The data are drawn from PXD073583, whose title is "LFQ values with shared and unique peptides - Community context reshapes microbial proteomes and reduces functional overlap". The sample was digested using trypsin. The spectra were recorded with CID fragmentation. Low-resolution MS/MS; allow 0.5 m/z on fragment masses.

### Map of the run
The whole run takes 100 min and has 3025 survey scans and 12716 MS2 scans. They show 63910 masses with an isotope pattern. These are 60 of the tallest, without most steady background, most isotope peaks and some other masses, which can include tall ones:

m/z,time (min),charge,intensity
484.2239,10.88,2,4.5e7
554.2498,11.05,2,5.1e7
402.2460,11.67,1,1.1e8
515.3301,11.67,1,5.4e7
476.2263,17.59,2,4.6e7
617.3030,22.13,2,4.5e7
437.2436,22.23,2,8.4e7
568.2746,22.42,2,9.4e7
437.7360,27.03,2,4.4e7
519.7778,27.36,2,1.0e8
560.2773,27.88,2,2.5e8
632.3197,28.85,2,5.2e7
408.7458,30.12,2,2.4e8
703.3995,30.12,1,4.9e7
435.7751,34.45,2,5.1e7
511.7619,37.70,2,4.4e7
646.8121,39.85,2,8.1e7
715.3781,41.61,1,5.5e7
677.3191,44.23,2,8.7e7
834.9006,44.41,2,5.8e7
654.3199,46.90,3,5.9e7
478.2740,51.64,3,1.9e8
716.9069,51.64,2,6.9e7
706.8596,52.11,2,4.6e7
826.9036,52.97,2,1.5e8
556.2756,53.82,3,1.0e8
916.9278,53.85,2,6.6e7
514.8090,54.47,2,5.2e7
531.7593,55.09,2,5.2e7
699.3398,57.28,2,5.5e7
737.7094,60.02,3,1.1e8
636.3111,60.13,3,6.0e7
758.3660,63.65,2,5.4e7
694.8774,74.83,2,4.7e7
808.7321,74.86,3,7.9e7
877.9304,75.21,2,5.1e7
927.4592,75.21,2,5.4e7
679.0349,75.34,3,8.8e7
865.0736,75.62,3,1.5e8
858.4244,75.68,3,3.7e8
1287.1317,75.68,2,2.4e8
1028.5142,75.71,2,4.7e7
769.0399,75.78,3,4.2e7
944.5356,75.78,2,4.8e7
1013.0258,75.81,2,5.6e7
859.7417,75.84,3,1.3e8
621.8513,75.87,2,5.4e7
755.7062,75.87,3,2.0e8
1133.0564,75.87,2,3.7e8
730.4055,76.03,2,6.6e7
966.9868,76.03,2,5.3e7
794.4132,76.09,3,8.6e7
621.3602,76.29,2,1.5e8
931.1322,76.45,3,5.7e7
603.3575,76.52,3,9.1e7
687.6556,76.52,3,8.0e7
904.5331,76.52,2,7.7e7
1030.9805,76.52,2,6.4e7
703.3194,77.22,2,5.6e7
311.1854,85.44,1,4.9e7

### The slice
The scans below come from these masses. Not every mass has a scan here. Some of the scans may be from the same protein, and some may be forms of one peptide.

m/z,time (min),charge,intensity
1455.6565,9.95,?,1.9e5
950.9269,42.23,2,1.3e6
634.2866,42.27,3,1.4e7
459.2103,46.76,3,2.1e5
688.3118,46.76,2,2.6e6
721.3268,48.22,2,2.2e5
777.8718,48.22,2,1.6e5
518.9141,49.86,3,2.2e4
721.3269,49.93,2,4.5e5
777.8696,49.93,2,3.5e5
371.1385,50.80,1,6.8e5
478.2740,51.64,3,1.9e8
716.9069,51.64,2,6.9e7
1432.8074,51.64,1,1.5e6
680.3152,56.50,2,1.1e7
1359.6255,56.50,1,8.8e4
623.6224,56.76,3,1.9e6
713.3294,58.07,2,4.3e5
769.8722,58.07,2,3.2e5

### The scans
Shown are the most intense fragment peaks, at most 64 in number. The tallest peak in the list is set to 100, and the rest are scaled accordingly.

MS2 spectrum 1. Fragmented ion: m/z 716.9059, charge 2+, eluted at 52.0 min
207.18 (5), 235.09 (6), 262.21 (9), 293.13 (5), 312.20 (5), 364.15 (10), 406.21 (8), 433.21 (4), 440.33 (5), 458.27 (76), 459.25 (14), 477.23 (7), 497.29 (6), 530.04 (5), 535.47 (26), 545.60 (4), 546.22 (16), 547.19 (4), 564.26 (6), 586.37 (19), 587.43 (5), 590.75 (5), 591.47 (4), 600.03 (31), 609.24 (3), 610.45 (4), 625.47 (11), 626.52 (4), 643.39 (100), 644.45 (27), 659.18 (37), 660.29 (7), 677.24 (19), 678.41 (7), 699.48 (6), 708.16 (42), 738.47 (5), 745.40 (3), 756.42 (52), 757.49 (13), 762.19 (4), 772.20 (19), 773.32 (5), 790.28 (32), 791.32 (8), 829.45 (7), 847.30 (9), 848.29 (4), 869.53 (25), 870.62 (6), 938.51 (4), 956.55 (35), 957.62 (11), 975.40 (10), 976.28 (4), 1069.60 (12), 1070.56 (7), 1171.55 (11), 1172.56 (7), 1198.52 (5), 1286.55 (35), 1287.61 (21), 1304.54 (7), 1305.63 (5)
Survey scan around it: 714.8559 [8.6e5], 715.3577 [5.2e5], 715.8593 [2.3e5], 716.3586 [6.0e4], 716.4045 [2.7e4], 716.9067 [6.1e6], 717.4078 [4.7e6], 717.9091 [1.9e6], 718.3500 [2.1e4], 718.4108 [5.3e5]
Matched peaks: y2+ +DK = 262.21, y4+ +PV = 458.27, y5+ +K = 586.37, y6+ +G = 643.39, y7+ +L = 756.42, y8+ +L = 869.53, y9+ +S = 956.55, y10+ +L = 1069.60, y10++ = 535.47, y11+ +E = 1198.52, y11++ = 600.03, b2+ +AY = 235.09, b3+ +E = 364.15, b4+ +L = 477.23, b5+ +S = 564.26, b6+ +L = 677.24, b7+ +L = 790.28, b8+ +G = 847.30, b9+ +K = 975.40, b11+ +PV = 1171.55, b12+ +D = 1286.55, y4-H2O+ = 440.33, y6-H2O+ = 625.47, y7-H2O+ = 738.47, y9-H2O+ = 938.51, b5-H2O+ = 546.22, b6-H2O+ = 659.18, b7-H2O+ = 772.20, b8-H2O+ = 829.45, a2+ = 207.18, parent-H2O++ = 708.16, b5-H2O+ iso1 = 547.19, y5+ iso1 = 587.43, y6-H2O+ iso1 = 626.52, y6+ iso1 = 644.45, b6-H2O+ iso1 = 660.29, b6+ iso1 = 678.41, y7+ iso1 = 757.49, b7-H2O+ iso1 = 773.32, b7+ iso1 = 791.32, b8+ iso1 = 848.29, y8+ iso1 = 870.62, y9+ iso1 = 957.62, b9+ iso1 = 976.28, y10+ iso1 = 1070.56, b11+ iso1 = 1172.56, b12+ iso1 = 1287.61
Proposed peptide: AYELSLLGKPVDK - 99%

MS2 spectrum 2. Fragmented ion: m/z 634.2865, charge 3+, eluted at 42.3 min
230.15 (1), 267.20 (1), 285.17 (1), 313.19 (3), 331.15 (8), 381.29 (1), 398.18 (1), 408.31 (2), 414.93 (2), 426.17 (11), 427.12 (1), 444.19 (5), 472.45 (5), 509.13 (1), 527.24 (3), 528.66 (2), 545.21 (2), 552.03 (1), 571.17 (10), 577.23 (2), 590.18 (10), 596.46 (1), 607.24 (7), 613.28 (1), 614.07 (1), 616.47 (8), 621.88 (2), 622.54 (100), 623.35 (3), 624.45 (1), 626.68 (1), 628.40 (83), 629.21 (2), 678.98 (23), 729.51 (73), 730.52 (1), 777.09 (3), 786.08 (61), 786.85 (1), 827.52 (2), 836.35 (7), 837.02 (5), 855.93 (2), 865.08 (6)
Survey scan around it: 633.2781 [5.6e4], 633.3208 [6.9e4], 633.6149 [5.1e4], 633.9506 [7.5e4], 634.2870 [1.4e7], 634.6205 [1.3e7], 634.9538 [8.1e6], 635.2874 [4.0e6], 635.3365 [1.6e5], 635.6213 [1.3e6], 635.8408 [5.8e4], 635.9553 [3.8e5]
Matched peaks: y7++ = 472.45, y11++ = 678.98, y12++ +T = 729.51, y13++ +L = 786.08, y14++ +T = 836.35, y15++ +G = 865.08, b4+ = 331.15, b5+ +L = 444.19, b6+ +T = 545.21, y15-H2O++ = 855.93, y15-H2O+++ = 571.17, y16-H2O+++ = 590.18, b4-H2O+ = 313.19, b5-H2O+ = 426.17, parent-H2O+++ = 628.40, b5-H2O+ iso1 = 427.12
Proposed peptide: DGGTLTSNVIDM[+15.9949]HSM[+15.9949]YK - 99%

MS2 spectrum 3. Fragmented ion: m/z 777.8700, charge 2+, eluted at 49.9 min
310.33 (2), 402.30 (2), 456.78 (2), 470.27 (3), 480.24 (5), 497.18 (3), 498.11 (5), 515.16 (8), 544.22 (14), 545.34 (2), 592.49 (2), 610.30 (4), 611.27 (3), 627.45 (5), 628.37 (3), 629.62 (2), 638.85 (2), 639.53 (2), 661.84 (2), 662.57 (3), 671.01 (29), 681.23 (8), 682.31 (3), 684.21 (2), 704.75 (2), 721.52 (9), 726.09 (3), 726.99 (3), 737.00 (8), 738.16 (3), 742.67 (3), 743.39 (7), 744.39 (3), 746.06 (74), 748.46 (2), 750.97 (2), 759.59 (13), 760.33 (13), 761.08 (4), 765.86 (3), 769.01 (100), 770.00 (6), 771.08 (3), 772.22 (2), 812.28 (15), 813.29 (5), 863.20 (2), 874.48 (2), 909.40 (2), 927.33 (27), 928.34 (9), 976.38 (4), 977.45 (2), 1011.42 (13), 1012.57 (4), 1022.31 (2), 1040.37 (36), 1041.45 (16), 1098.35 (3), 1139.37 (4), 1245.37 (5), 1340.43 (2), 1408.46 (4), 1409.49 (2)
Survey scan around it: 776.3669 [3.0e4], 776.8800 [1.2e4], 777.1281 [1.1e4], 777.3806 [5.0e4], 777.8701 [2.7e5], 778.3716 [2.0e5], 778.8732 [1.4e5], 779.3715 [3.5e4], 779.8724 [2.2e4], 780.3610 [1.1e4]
Matched peaks: y4+ = 544.22, y5+ +H = 681.23, y6+ +M = 812.28, y7+ +D = 927.33, y8+ +I = 1040.37, y9+ +V = 1139.37, y10++ +N = 627.45, y11++ +S = 671.01, y12++ +T = 721.52, b5+ = 515.16, b7+ +ID = 743.39, b9+ +MH = 1011.42, b10+ +S = 1098.35, b11+ +M[+15.9949] = 1245.37, b12+ +Y = 1408.46, y7-H2O+ = 909.40, y8-H2O+ = 1022.31, b5-H2O+ = 497.18, b5-NH3+ = 498.11, b6-H2O+ = 610.30, parent-H2O++ = 769.01, y4+ iso1 = 545.34, y5+ iso1 = 682.31, b7+ iso1 = 744.39, y6+ iso1 = 813.29, y7+ iso1 = 928.34, b9+ iso1 = 1012.57, y8+ iso1 = 1041.45, b12+ iso1 = 1409.49
Proposed peptide: LTSNVIDMHSM[+15.9949]YK - 99%

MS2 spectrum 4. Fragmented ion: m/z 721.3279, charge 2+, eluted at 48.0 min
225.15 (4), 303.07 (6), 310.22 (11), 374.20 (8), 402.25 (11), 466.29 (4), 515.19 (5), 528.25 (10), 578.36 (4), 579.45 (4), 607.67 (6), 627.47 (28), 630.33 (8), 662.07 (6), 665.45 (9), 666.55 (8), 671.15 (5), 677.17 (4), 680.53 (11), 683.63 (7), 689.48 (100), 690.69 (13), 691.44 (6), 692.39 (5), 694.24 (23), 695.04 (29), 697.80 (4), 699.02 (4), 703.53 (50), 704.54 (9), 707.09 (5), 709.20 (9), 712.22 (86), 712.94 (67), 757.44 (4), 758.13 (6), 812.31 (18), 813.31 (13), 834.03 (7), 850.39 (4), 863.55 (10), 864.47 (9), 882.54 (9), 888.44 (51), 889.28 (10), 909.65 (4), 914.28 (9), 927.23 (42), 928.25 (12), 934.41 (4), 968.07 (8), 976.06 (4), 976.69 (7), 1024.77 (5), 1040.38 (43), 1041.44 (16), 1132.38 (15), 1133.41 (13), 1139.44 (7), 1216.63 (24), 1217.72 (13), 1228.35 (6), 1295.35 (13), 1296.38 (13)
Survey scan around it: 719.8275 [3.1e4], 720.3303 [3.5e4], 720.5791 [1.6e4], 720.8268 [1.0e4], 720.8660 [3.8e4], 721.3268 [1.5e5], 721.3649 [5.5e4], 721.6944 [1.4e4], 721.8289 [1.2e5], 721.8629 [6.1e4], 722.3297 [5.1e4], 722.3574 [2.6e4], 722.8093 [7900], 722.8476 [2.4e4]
Relative to scan 3, the neutral mass is about 113.08 Da lighter. Recurring here: scan 3's y6+, y7+, y8+, y9+ and y10++. Shifted by that mass: scan 3's b5+ to 402.25 (b4+ here), b7+ to 630.33 (b6+ here), b11+ to 1132.38 (b10+ here), b12+ to 1295.35 (b11+ here).
Matched peaks: y2+ +YK = 310.22, y4+ +SM = 528.25, y5+ +H = 665.45, y6+ +M[+15.9949] = 812.31, y7+ +D = 927.23, y8+ +I = 1040.38, y9+ +V = 1139.44, y10++ +N = 627.47, b3+ +TSN = 303.07, b4+ +V = 402.25, b5+ +I = 515.19, b6+ +D = 630.33, b8+ +M[+15.9949]H = 914.28, b10+ +SM = 1132.38, b11+ +Y = 1295.35, a4+ = 374.20, parent-H2O++ = 712.22, y7+ iso1 = 928.25, y8+ iso1 = 1041.44, b10+ iso1 = 1133.41, b11+ iso1 = 1296.38
Proposed peptide: TSNVIDM[+15.9949]HSMYK - 99%

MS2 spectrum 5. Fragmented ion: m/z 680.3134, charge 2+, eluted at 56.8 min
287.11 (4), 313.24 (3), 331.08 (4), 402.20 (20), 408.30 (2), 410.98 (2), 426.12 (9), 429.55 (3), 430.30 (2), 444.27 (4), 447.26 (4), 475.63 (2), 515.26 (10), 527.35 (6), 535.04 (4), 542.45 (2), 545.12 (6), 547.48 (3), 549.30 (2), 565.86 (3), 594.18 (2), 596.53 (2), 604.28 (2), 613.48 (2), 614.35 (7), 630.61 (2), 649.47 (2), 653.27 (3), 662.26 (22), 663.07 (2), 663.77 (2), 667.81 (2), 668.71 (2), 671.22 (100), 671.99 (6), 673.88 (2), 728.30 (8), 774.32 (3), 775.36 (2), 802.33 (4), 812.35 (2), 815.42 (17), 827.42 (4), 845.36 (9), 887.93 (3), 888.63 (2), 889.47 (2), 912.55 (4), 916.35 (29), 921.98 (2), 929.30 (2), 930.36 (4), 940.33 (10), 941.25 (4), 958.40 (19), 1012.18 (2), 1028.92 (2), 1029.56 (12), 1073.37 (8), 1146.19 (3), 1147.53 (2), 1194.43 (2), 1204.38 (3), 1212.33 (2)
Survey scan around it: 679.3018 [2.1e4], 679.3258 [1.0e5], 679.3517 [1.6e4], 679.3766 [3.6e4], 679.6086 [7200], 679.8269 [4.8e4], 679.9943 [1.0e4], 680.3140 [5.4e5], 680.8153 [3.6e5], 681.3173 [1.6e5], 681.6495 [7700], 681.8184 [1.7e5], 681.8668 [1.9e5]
Compared with scan 2, the neutral mass is about 541.23 Da lighter. The peaks in common include that scan's b4+, b5+ and b6+. Moved by the same mass, divided by the ion's charge: scan 2's y11++ to 408.30 (y7++ here), y14++ to 565.86 (y10++ here).
Matched peaks: y2+ +MH = 287.11, y3+ +D = 402.20, y4+ +I = 515.26, y7+ +SNV = 815.42, y7++ = 408.30, y8+ +T = 916.35, y9+ +L = 1029.56, y10++ +T = 565.86, b4+ = 331.08, b5+ +L = 444.27, b6+ +T = 545.12, b9+ +SNV = 845.36, b10+ +I = 958.40, b11+ +D = 1073.37, b12+ +M = 1204.38, b4-H2O+ = 313.24, b5-H2O+ = 426.12, b6-H2O+ = 527.35, b9-H2O+ = 827.42, b10-H2O+ = 940.33, parent-H2O++ = 671.22, b10-H2O+ iso1 = 941.25
Proposed peptide: DGGTLTSNVIDMH - 99%

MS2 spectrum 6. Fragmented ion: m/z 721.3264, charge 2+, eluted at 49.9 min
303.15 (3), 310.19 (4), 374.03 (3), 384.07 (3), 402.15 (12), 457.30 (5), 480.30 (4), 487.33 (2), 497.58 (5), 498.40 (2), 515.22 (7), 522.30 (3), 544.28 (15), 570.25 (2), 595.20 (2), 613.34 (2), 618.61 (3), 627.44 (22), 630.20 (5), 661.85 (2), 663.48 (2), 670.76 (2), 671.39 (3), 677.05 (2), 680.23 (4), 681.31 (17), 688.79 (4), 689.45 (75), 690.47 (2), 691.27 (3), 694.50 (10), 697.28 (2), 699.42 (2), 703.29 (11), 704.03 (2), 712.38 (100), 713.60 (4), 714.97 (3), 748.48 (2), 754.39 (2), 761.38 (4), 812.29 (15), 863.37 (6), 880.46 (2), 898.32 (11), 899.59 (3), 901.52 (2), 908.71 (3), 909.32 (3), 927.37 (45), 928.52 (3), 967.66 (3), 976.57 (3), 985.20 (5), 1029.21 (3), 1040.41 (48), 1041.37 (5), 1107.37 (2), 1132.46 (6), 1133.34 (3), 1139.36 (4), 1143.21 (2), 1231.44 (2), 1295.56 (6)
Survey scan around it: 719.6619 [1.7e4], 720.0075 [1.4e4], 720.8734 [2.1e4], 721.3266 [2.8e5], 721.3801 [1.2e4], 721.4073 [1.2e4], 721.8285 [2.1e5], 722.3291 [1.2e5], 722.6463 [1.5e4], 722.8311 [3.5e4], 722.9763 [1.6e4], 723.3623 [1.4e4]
Same precursor as scan 4, but 2 min later. A modification may sit on another residue here, which would move the fragments between the two sites. Shared peaks include scan 4's b10+, b11+, y2+, y6+, y7+, y8+, y9+ and y10++.
Matched peaks: y2+ +YK = 310.19, y3+ +M[+15.9949] = 457.30, y4+ +S = 544.28, y5+ +H = 681.31, y6+ +M = 812.29, y7+ +D = 927.37, y8+ +I = 1040.41, y9+ +V = 1139.36, y10++ +N = 627.44, b3+ +TSN = 303.15, b4+ +V = 402.15, b5+ +I = 515.22, b6+ +D = 630.20, b7+ +M = 761.38, b8+ +H = 898.32, b9+ +S = 985.20, b10+ +M[+15.9949] = 1132.46, b11+ +Y = 1295.56, y7-H2O+ = 909.32, b4-H2O+ = 384.07, b8-H2O+ = 880.46, a4+ = 374.03, a5+ = 487.33, parent-H2O++ = 712.38, y7+ iso1 = 928.52, y8+ iso1 = 1041.37, b10+ iso1 = 1133.34
Proposed peptide: TSNVIDMHSM[+15.9949]YK - 99%

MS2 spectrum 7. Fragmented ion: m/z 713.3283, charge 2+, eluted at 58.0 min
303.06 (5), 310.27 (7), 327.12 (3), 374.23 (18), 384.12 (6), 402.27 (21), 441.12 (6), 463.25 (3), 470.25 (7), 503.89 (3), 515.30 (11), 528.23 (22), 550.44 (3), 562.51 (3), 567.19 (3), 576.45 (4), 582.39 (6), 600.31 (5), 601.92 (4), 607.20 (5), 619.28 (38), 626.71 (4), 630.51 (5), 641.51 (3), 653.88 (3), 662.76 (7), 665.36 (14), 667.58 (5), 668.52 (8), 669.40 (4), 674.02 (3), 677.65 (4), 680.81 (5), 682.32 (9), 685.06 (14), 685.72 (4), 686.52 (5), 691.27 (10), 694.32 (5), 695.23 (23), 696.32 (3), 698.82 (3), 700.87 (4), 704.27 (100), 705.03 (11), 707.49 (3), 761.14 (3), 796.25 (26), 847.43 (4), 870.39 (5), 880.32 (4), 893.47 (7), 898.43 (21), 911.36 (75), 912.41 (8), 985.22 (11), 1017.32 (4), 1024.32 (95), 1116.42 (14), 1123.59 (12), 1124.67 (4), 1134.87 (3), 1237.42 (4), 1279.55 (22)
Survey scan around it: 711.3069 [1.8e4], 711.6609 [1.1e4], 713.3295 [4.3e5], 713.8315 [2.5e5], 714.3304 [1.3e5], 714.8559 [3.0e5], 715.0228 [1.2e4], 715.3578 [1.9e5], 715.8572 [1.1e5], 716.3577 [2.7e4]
Against scan 6, the neutral mass is about 16.00 Da lighter. Recurring here: scan 6's b3+, b4+, b5+, b6+, b8+, b9+ and y2+. Moved by the same mass: scan 6's b10+ to 1116.42, b11+ to 1279.55, y3+ to 441.12, y4+ to 528.23, y5+ to 665.36.
Matched peaks: y2+ +YK = 310.27, y3+ +M = 441.12, y4+ +S = 528.23, y5+ +H = 665.36, y6+ +M = 796.25, y7+ +D = 911.36, y8+ +I = 1024.32, y9+ +V = 1123.59, y9++ = 562.51, y10+ +N = 1237.42, y10++ = 619.28, y11++ +S = 662.76, b3+ +TSN = 303.06, b4+ +V = 402.27, b5+ +I = 515.30, b6+ +D = 630.51, b8+ +MH = 898.43, b9+ +S = 985.22, b10+ +M = 1116.42, b11+ +Y = 1279.55, y7-H2O+ = 893.47, b4-H2O+ = 384.12, b8-H2O+ = 880.32, a4+ = 374.23, a8+ = 870.39, parent-H2O++ = 704.27, y7+ iso1 = 912.41, y9+ iso1 = 1124.67
Proposed peptide: TSNVIDMHSMYK - 99%

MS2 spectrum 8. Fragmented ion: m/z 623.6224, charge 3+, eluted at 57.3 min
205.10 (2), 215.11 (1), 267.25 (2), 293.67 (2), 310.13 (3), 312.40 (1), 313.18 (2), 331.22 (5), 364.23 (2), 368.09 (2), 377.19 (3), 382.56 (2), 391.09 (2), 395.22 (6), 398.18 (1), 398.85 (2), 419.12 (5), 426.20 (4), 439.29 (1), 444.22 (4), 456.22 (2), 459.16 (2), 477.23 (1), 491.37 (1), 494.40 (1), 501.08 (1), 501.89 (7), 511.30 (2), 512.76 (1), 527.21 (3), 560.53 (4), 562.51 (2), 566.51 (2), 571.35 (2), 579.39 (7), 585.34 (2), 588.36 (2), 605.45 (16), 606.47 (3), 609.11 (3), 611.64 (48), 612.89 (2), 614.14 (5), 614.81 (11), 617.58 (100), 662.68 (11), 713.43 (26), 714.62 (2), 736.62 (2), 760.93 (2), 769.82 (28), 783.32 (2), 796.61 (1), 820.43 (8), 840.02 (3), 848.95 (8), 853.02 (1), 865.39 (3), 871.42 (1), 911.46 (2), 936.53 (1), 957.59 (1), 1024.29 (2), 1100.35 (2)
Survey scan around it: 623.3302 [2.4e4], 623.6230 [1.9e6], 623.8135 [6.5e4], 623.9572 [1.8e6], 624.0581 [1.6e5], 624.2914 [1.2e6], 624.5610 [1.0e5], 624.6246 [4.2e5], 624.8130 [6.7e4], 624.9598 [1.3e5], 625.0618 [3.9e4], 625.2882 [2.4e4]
Against scan 2, this peptide measures about 31.99 Da lighter. Recurring here: that scan's b4+ and b5+. Shifted by that mass, divided by the ion's charge: scan 2's y12++ to 713.43, y13++ to 769.82, y14++ to 820.43, y15++ to 848.95.
Matched peaks: y2+ +YK = 310.13, y12++ = 713.43, y13++ +L = 769.82, y14++ +T = 820.43, y15++ +G = 848.95, b4+ = 331.22, b5+ +L = 444.22, y4-NH3+ = 511.30, y13-H2O++ = 760.93, y15-H2O++ = 840.02, b5-H2O+ = 426.20, b6-H2O+ = 527.21, y11++ or b13-H2O++ = 662.68, parent-H2O+++ = 617.58
Proposed peptide: DGGTLTSNVIDMHSMYK - 99%

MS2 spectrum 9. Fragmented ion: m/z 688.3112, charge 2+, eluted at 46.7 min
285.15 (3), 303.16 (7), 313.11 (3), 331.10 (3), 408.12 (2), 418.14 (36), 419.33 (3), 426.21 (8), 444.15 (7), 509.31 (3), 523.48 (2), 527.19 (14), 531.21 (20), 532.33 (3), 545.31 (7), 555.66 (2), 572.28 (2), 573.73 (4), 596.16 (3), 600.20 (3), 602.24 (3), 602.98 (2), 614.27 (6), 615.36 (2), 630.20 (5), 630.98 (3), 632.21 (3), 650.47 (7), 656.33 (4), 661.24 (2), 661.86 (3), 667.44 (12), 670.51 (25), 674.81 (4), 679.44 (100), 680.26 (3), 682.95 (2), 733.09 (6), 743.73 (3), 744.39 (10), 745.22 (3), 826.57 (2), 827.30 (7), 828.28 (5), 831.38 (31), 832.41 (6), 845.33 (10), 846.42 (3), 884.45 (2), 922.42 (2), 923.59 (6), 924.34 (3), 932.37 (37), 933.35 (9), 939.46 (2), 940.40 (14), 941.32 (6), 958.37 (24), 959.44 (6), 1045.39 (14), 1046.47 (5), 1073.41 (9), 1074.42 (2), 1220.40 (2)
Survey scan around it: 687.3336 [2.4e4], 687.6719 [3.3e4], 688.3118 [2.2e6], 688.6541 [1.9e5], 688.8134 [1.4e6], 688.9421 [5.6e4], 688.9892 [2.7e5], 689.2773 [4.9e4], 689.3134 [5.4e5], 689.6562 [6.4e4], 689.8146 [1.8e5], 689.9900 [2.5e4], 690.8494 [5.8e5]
Against scan 5, this peptide measures about 16.00 Da heavier. The peaks in common include that scan's b4+, b5+, b6+, b9+, b10+ and b11+. Moved by the same mass: scan 5's y3+ to 418.14, y4+ to 531.21, y7+ to 831.38, y8+ to 932.37, y9+ to 1045.39.
Matched peaks: y3+ +DM[+15.9949]H = 418.14, y4+ +I = 531.21, y5+ +V = 630.20, y6+ +N = 744.39, y7+ +S = 831.38, y8+ +T = 932.37, y9+ +L = 1045.39, y10++ +T = 573.73, y11++ +G = 602.24, b4+ = 331.10, b5+ +L = 444.15, b6+ +T = 545.31, b7+ +S = 632.21, b9+ +NV = 845.33, b10+ +I = 958.37, b11+ +D = 1073.41, y2-H2O+ = 285.15, b4-H2O+ = 313.11, b5-H2O+ = 426.21, b6-H2O+ = 527.19, b7-H2O+ = 614.27, b9-H2O+ = 827.30, b10-H2O+ = 940.40, parent-H2O++ = 679.44, y3+ iso1 = 419.33, y4+ iso1 = 532.33, b7-H2O+ iso1 = 615.36, y6+ iso1 = 745.22, y7+ iso1 = 832.41, b9+ iso1 = 846.42, y8+ iso1 = 933.35, b10+ iso1 = 959.44, y9+ iso1 = 1046.47, b11+ iso1 = 1074.42
Proposed peptide: DGGTLTSNVIDM[+15.9949]H - 99%

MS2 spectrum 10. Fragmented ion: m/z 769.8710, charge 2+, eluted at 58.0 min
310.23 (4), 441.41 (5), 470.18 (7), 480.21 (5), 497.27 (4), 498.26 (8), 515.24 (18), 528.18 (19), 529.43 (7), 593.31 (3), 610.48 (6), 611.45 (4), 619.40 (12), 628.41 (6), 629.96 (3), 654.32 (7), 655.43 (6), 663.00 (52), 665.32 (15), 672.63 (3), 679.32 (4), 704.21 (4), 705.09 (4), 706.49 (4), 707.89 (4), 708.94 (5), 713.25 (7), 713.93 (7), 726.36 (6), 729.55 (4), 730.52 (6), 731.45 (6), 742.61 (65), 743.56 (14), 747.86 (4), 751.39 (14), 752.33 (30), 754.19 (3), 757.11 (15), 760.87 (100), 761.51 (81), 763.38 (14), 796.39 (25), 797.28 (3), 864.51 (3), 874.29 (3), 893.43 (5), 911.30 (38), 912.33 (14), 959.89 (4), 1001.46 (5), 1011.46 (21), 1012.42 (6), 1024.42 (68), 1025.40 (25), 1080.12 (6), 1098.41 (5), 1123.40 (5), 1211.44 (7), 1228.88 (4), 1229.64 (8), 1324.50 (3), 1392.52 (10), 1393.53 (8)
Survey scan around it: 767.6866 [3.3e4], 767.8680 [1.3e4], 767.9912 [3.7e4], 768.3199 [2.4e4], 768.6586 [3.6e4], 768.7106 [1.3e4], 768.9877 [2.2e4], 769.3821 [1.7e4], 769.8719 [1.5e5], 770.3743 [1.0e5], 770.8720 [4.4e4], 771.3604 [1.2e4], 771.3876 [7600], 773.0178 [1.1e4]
Against scan 3, this peptide measures about 16.00 Da lighter. Shared peaks include that scan's b5+, b9+ and b10+. Shifted by that mass: that scan's b11+ to 1229.64, b12+ to 1392.52, y4+ to 528.18, y5+ to 665.32, y6+ to 796.39.
Matched peaks: y2+ +YK = 310.23, y4+ +SM = 528.18, y5+ +H = 665.32, y6+ +M = 796.39, y7+ +D = 911.30, y8+ +I = 1024.42, y9+ +V = 1123.40, y10++ +N = 619.40, y11+ +S = 1324.50, y11++ = 663.00, y12++ +T = 713.25, b5+ = 515.24, b6+ +I = 628.41, b8+ +DM = 874.29, b9+ +H = 1011.46, b10+ +S = 1098.41, b11+ +M = 1229.64, b12+ +Y = 1392.52, y7-H2O+ = 893.43, b5-H2O+ = 497.27, b5-NH3+ = 498.26, b7-NH3+ = 726.36, b11-H2O+ = 1211.44, parent-H2O++ = 760.87, y6+ iso1 = 797.28, y7+ iso1 = 912.33, b9+ iso1 = 1012.42, y8+ iso1 = 1025.40, b12+ iso1 = 1393.53
Proposed peptide: LTSNVIDMHSMYK - 99%

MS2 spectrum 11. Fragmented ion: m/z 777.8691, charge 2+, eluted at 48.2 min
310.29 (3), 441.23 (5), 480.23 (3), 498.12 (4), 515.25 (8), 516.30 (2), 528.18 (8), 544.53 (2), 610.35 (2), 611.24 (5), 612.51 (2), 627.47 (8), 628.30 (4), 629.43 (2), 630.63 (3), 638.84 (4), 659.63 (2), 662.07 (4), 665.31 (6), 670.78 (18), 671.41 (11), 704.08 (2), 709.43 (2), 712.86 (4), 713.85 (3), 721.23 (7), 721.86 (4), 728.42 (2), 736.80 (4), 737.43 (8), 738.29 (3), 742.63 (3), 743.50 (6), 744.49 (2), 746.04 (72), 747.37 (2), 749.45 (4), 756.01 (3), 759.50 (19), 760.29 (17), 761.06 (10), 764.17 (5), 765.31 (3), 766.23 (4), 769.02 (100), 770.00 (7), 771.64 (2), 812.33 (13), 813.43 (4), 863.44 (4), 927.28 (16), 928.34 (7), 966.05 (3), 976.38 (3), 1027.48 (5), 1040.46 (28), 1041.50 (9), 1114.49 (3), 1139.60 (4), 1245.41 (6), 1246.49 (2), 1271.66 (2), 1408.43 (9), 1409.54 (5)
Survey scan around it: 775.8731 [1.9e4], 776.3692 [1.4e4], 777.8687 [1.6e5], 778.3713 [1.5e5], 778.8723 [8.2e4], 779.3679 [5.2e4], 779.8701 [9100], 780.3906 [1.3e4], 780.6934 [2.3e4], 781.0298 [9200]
Same precursor as scan 3, but 2 min earlier. A modification may sit on another residue here, which would move the fragments between the two sites. The peaks in common include scan 3's b11+, b12+, y6+, y7+, y8+, y9+, y10++ and y11++.
Matched peaks: y2+ +YK = 310.29, y3+ +M = 441.23, y4+ +S = 528.18, y5+ +H = 665.31, y6+ +M[+15.9949] = 812.33, y7+ +D = 927.28, y8+ +I = 1040.46, y9+ +V = 1139.60, y10++ +N = 627.47, y11++ +S = 670.78, b5+ = 515.25, b6+ +I = 628.30, b7+ +D = 743.50, b9+ +M[+15.9949]H = 1027.48, b10+ +S = 1114.49, b11+ +M = 1245.41, b12+ +Y = 1408.43, b6-H2O+ = 610.35, b6-NH3+ = 611.24, parent-H2O++ = 769.02, b5+ iso1 = 516.30, b7+ iso1 = 744.49, y6+ iso1 = 813.43, y7+ iso1 = 928.34, y8+ iso1 = 1041.50, b11+ iso1 = 1246.49, b12+ iso1 = 1409.54
Proposed peptide: LTSNVIDM[+15.9949]HSMYK - 99%

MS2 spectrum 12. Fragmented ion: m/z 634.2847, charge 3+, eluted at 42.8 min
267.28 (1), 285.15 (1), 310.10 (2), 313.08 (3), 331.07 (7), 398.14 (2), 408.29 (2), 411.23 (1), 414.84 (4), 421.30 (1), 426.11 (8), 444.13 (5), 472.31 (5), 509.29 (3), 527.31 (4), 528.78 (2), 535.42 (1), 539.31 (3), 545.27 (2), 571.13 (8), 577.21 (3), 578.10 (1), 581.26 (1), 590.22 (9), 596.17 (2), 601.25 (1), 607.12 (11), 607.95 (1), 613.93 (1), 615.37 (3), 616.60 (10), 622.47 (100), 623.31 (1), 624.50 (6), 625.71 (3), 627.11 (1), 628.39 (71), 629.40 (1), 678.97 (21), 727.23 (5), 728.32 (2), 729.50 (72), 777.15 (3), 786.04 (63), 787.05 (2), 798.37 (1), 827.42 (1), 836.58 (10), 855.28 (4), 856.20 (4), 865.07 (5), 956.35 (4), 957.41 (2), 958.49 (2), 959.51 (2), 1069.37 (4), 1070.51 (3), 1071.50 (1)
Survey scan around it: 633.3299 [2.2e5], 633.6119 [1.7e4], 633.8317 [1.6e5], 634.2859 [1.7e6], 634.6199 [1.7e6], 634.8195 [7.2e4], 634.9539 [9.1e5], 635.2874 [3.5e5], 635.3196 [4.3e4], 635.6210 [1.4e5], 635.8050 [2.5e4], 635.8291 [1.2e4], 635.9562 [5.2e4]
The same precursor as scan 2. Shared peaks include that scan's b4+, b5+, y7++, y11++, y12++, y13++, y14++ and y15++.
Matched peaks: y2+ +YK = 310.10, y7++ = 472.31, y11++ = 678.97, y12++ +T = 729.50, y13++ +L = 786.04, y14++ +T = 836.58, y15++ +G = 865.07, b4+ = 331.07, b5+ +L = 444.13, y15-H2O+++ = 571.13, y16-H2O+++ = 590.22, b4-H2O+ = 313.08, b5-H2O+ = 426.11, parent-H2O+++ = 628.39
Proposed peptide: DGGTLTSNVIDM[+15.9949]HSM[+15.9949]YK - 98%

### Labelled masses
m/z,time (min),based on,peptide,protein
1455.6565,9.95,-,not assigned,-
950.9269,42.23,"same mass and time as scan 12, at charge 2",DGGTLTSNVIDM[+15.9949]HSM[+15.9949]YK,Putative endopeptidase (A0A1M6EM26)
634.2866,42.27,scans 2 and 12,DGGTLTSNVIDM[+15.9949]HSM[+15.9949]YK,Putative endopeptidase (A0A1M6EM26)
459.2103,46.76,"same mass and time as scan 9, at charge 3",DGGTLTSNVIDM[+15.9949]H,Putative endopeptidase (A0A1M6EM26)
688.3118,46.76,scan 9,DGGTLTSNVIDM[+15.9949]H,Putative endopeptidase (A0A1M6EM26)
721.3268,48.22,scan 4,TSNVIDM[+15.9949]HSMYK,Putative endopeptidase (A0A1M6EM26)
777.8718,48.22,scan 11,LTSNVIDM[+15.9949]HSMYK,Putative endopeptidase (A0A1M6EM26)
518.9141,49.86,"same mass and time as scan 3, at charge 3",LTSNVIDMHSM[+15.9949]YK,Putative endopeptidase (A0A1M6EM26)
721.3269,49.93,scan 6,TSNVIDMHSM[+15.9949]YK,Putative endopeptidase (A0A1M6EM26)
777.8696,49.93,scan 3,LTSNVIDMHSM[+15.9949]YK,Putative endopeptidase (A0A1M6EM26)
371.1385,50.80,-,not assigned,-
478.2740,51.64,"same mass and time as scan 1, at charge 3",AYELSLLGKPVDK,Putative endopeptidase (A0A1M6EM26)
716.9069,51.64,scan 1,AYELSLLGKPVDK,Putative endopeptidase (A0A1M6EM26)
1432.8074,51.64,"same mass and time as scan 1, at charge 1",AYELSLLGKPVDK,Putative endopeptidase (A0A1M6EM26)
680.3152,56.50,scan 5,DGGTLTSNVIDMH,Putative endopeptidase (A0A1M6EM26)
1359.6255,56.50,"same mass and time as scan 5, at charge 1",DGGTLTSNVIDMH,Putative endopeptidase (A0A1M6EM26)
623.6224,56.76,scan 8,DGGTLTSNVIDMHSMYK,Putative endopeptidase (A0A1M6EM26)
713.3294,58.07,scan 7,TSNVIDMHSMYK,Putative endopeptidase (A0A1M6EM26)
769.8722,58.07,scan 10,LTSNVIDMHSMYK,Putative endopeptidase (A0A1M6EM26)

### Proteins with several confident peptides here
- Scans 1, 2, 3, 4, 5, 6, 7, 8, 9, 10, 11 and 12: 5 peptides of Putative endopeptidase (SAMN02745229_03745, A0A1M6EM26, Butyrivibrio fibrisolvens). These scans cover residues 450-479 of its 685 residues.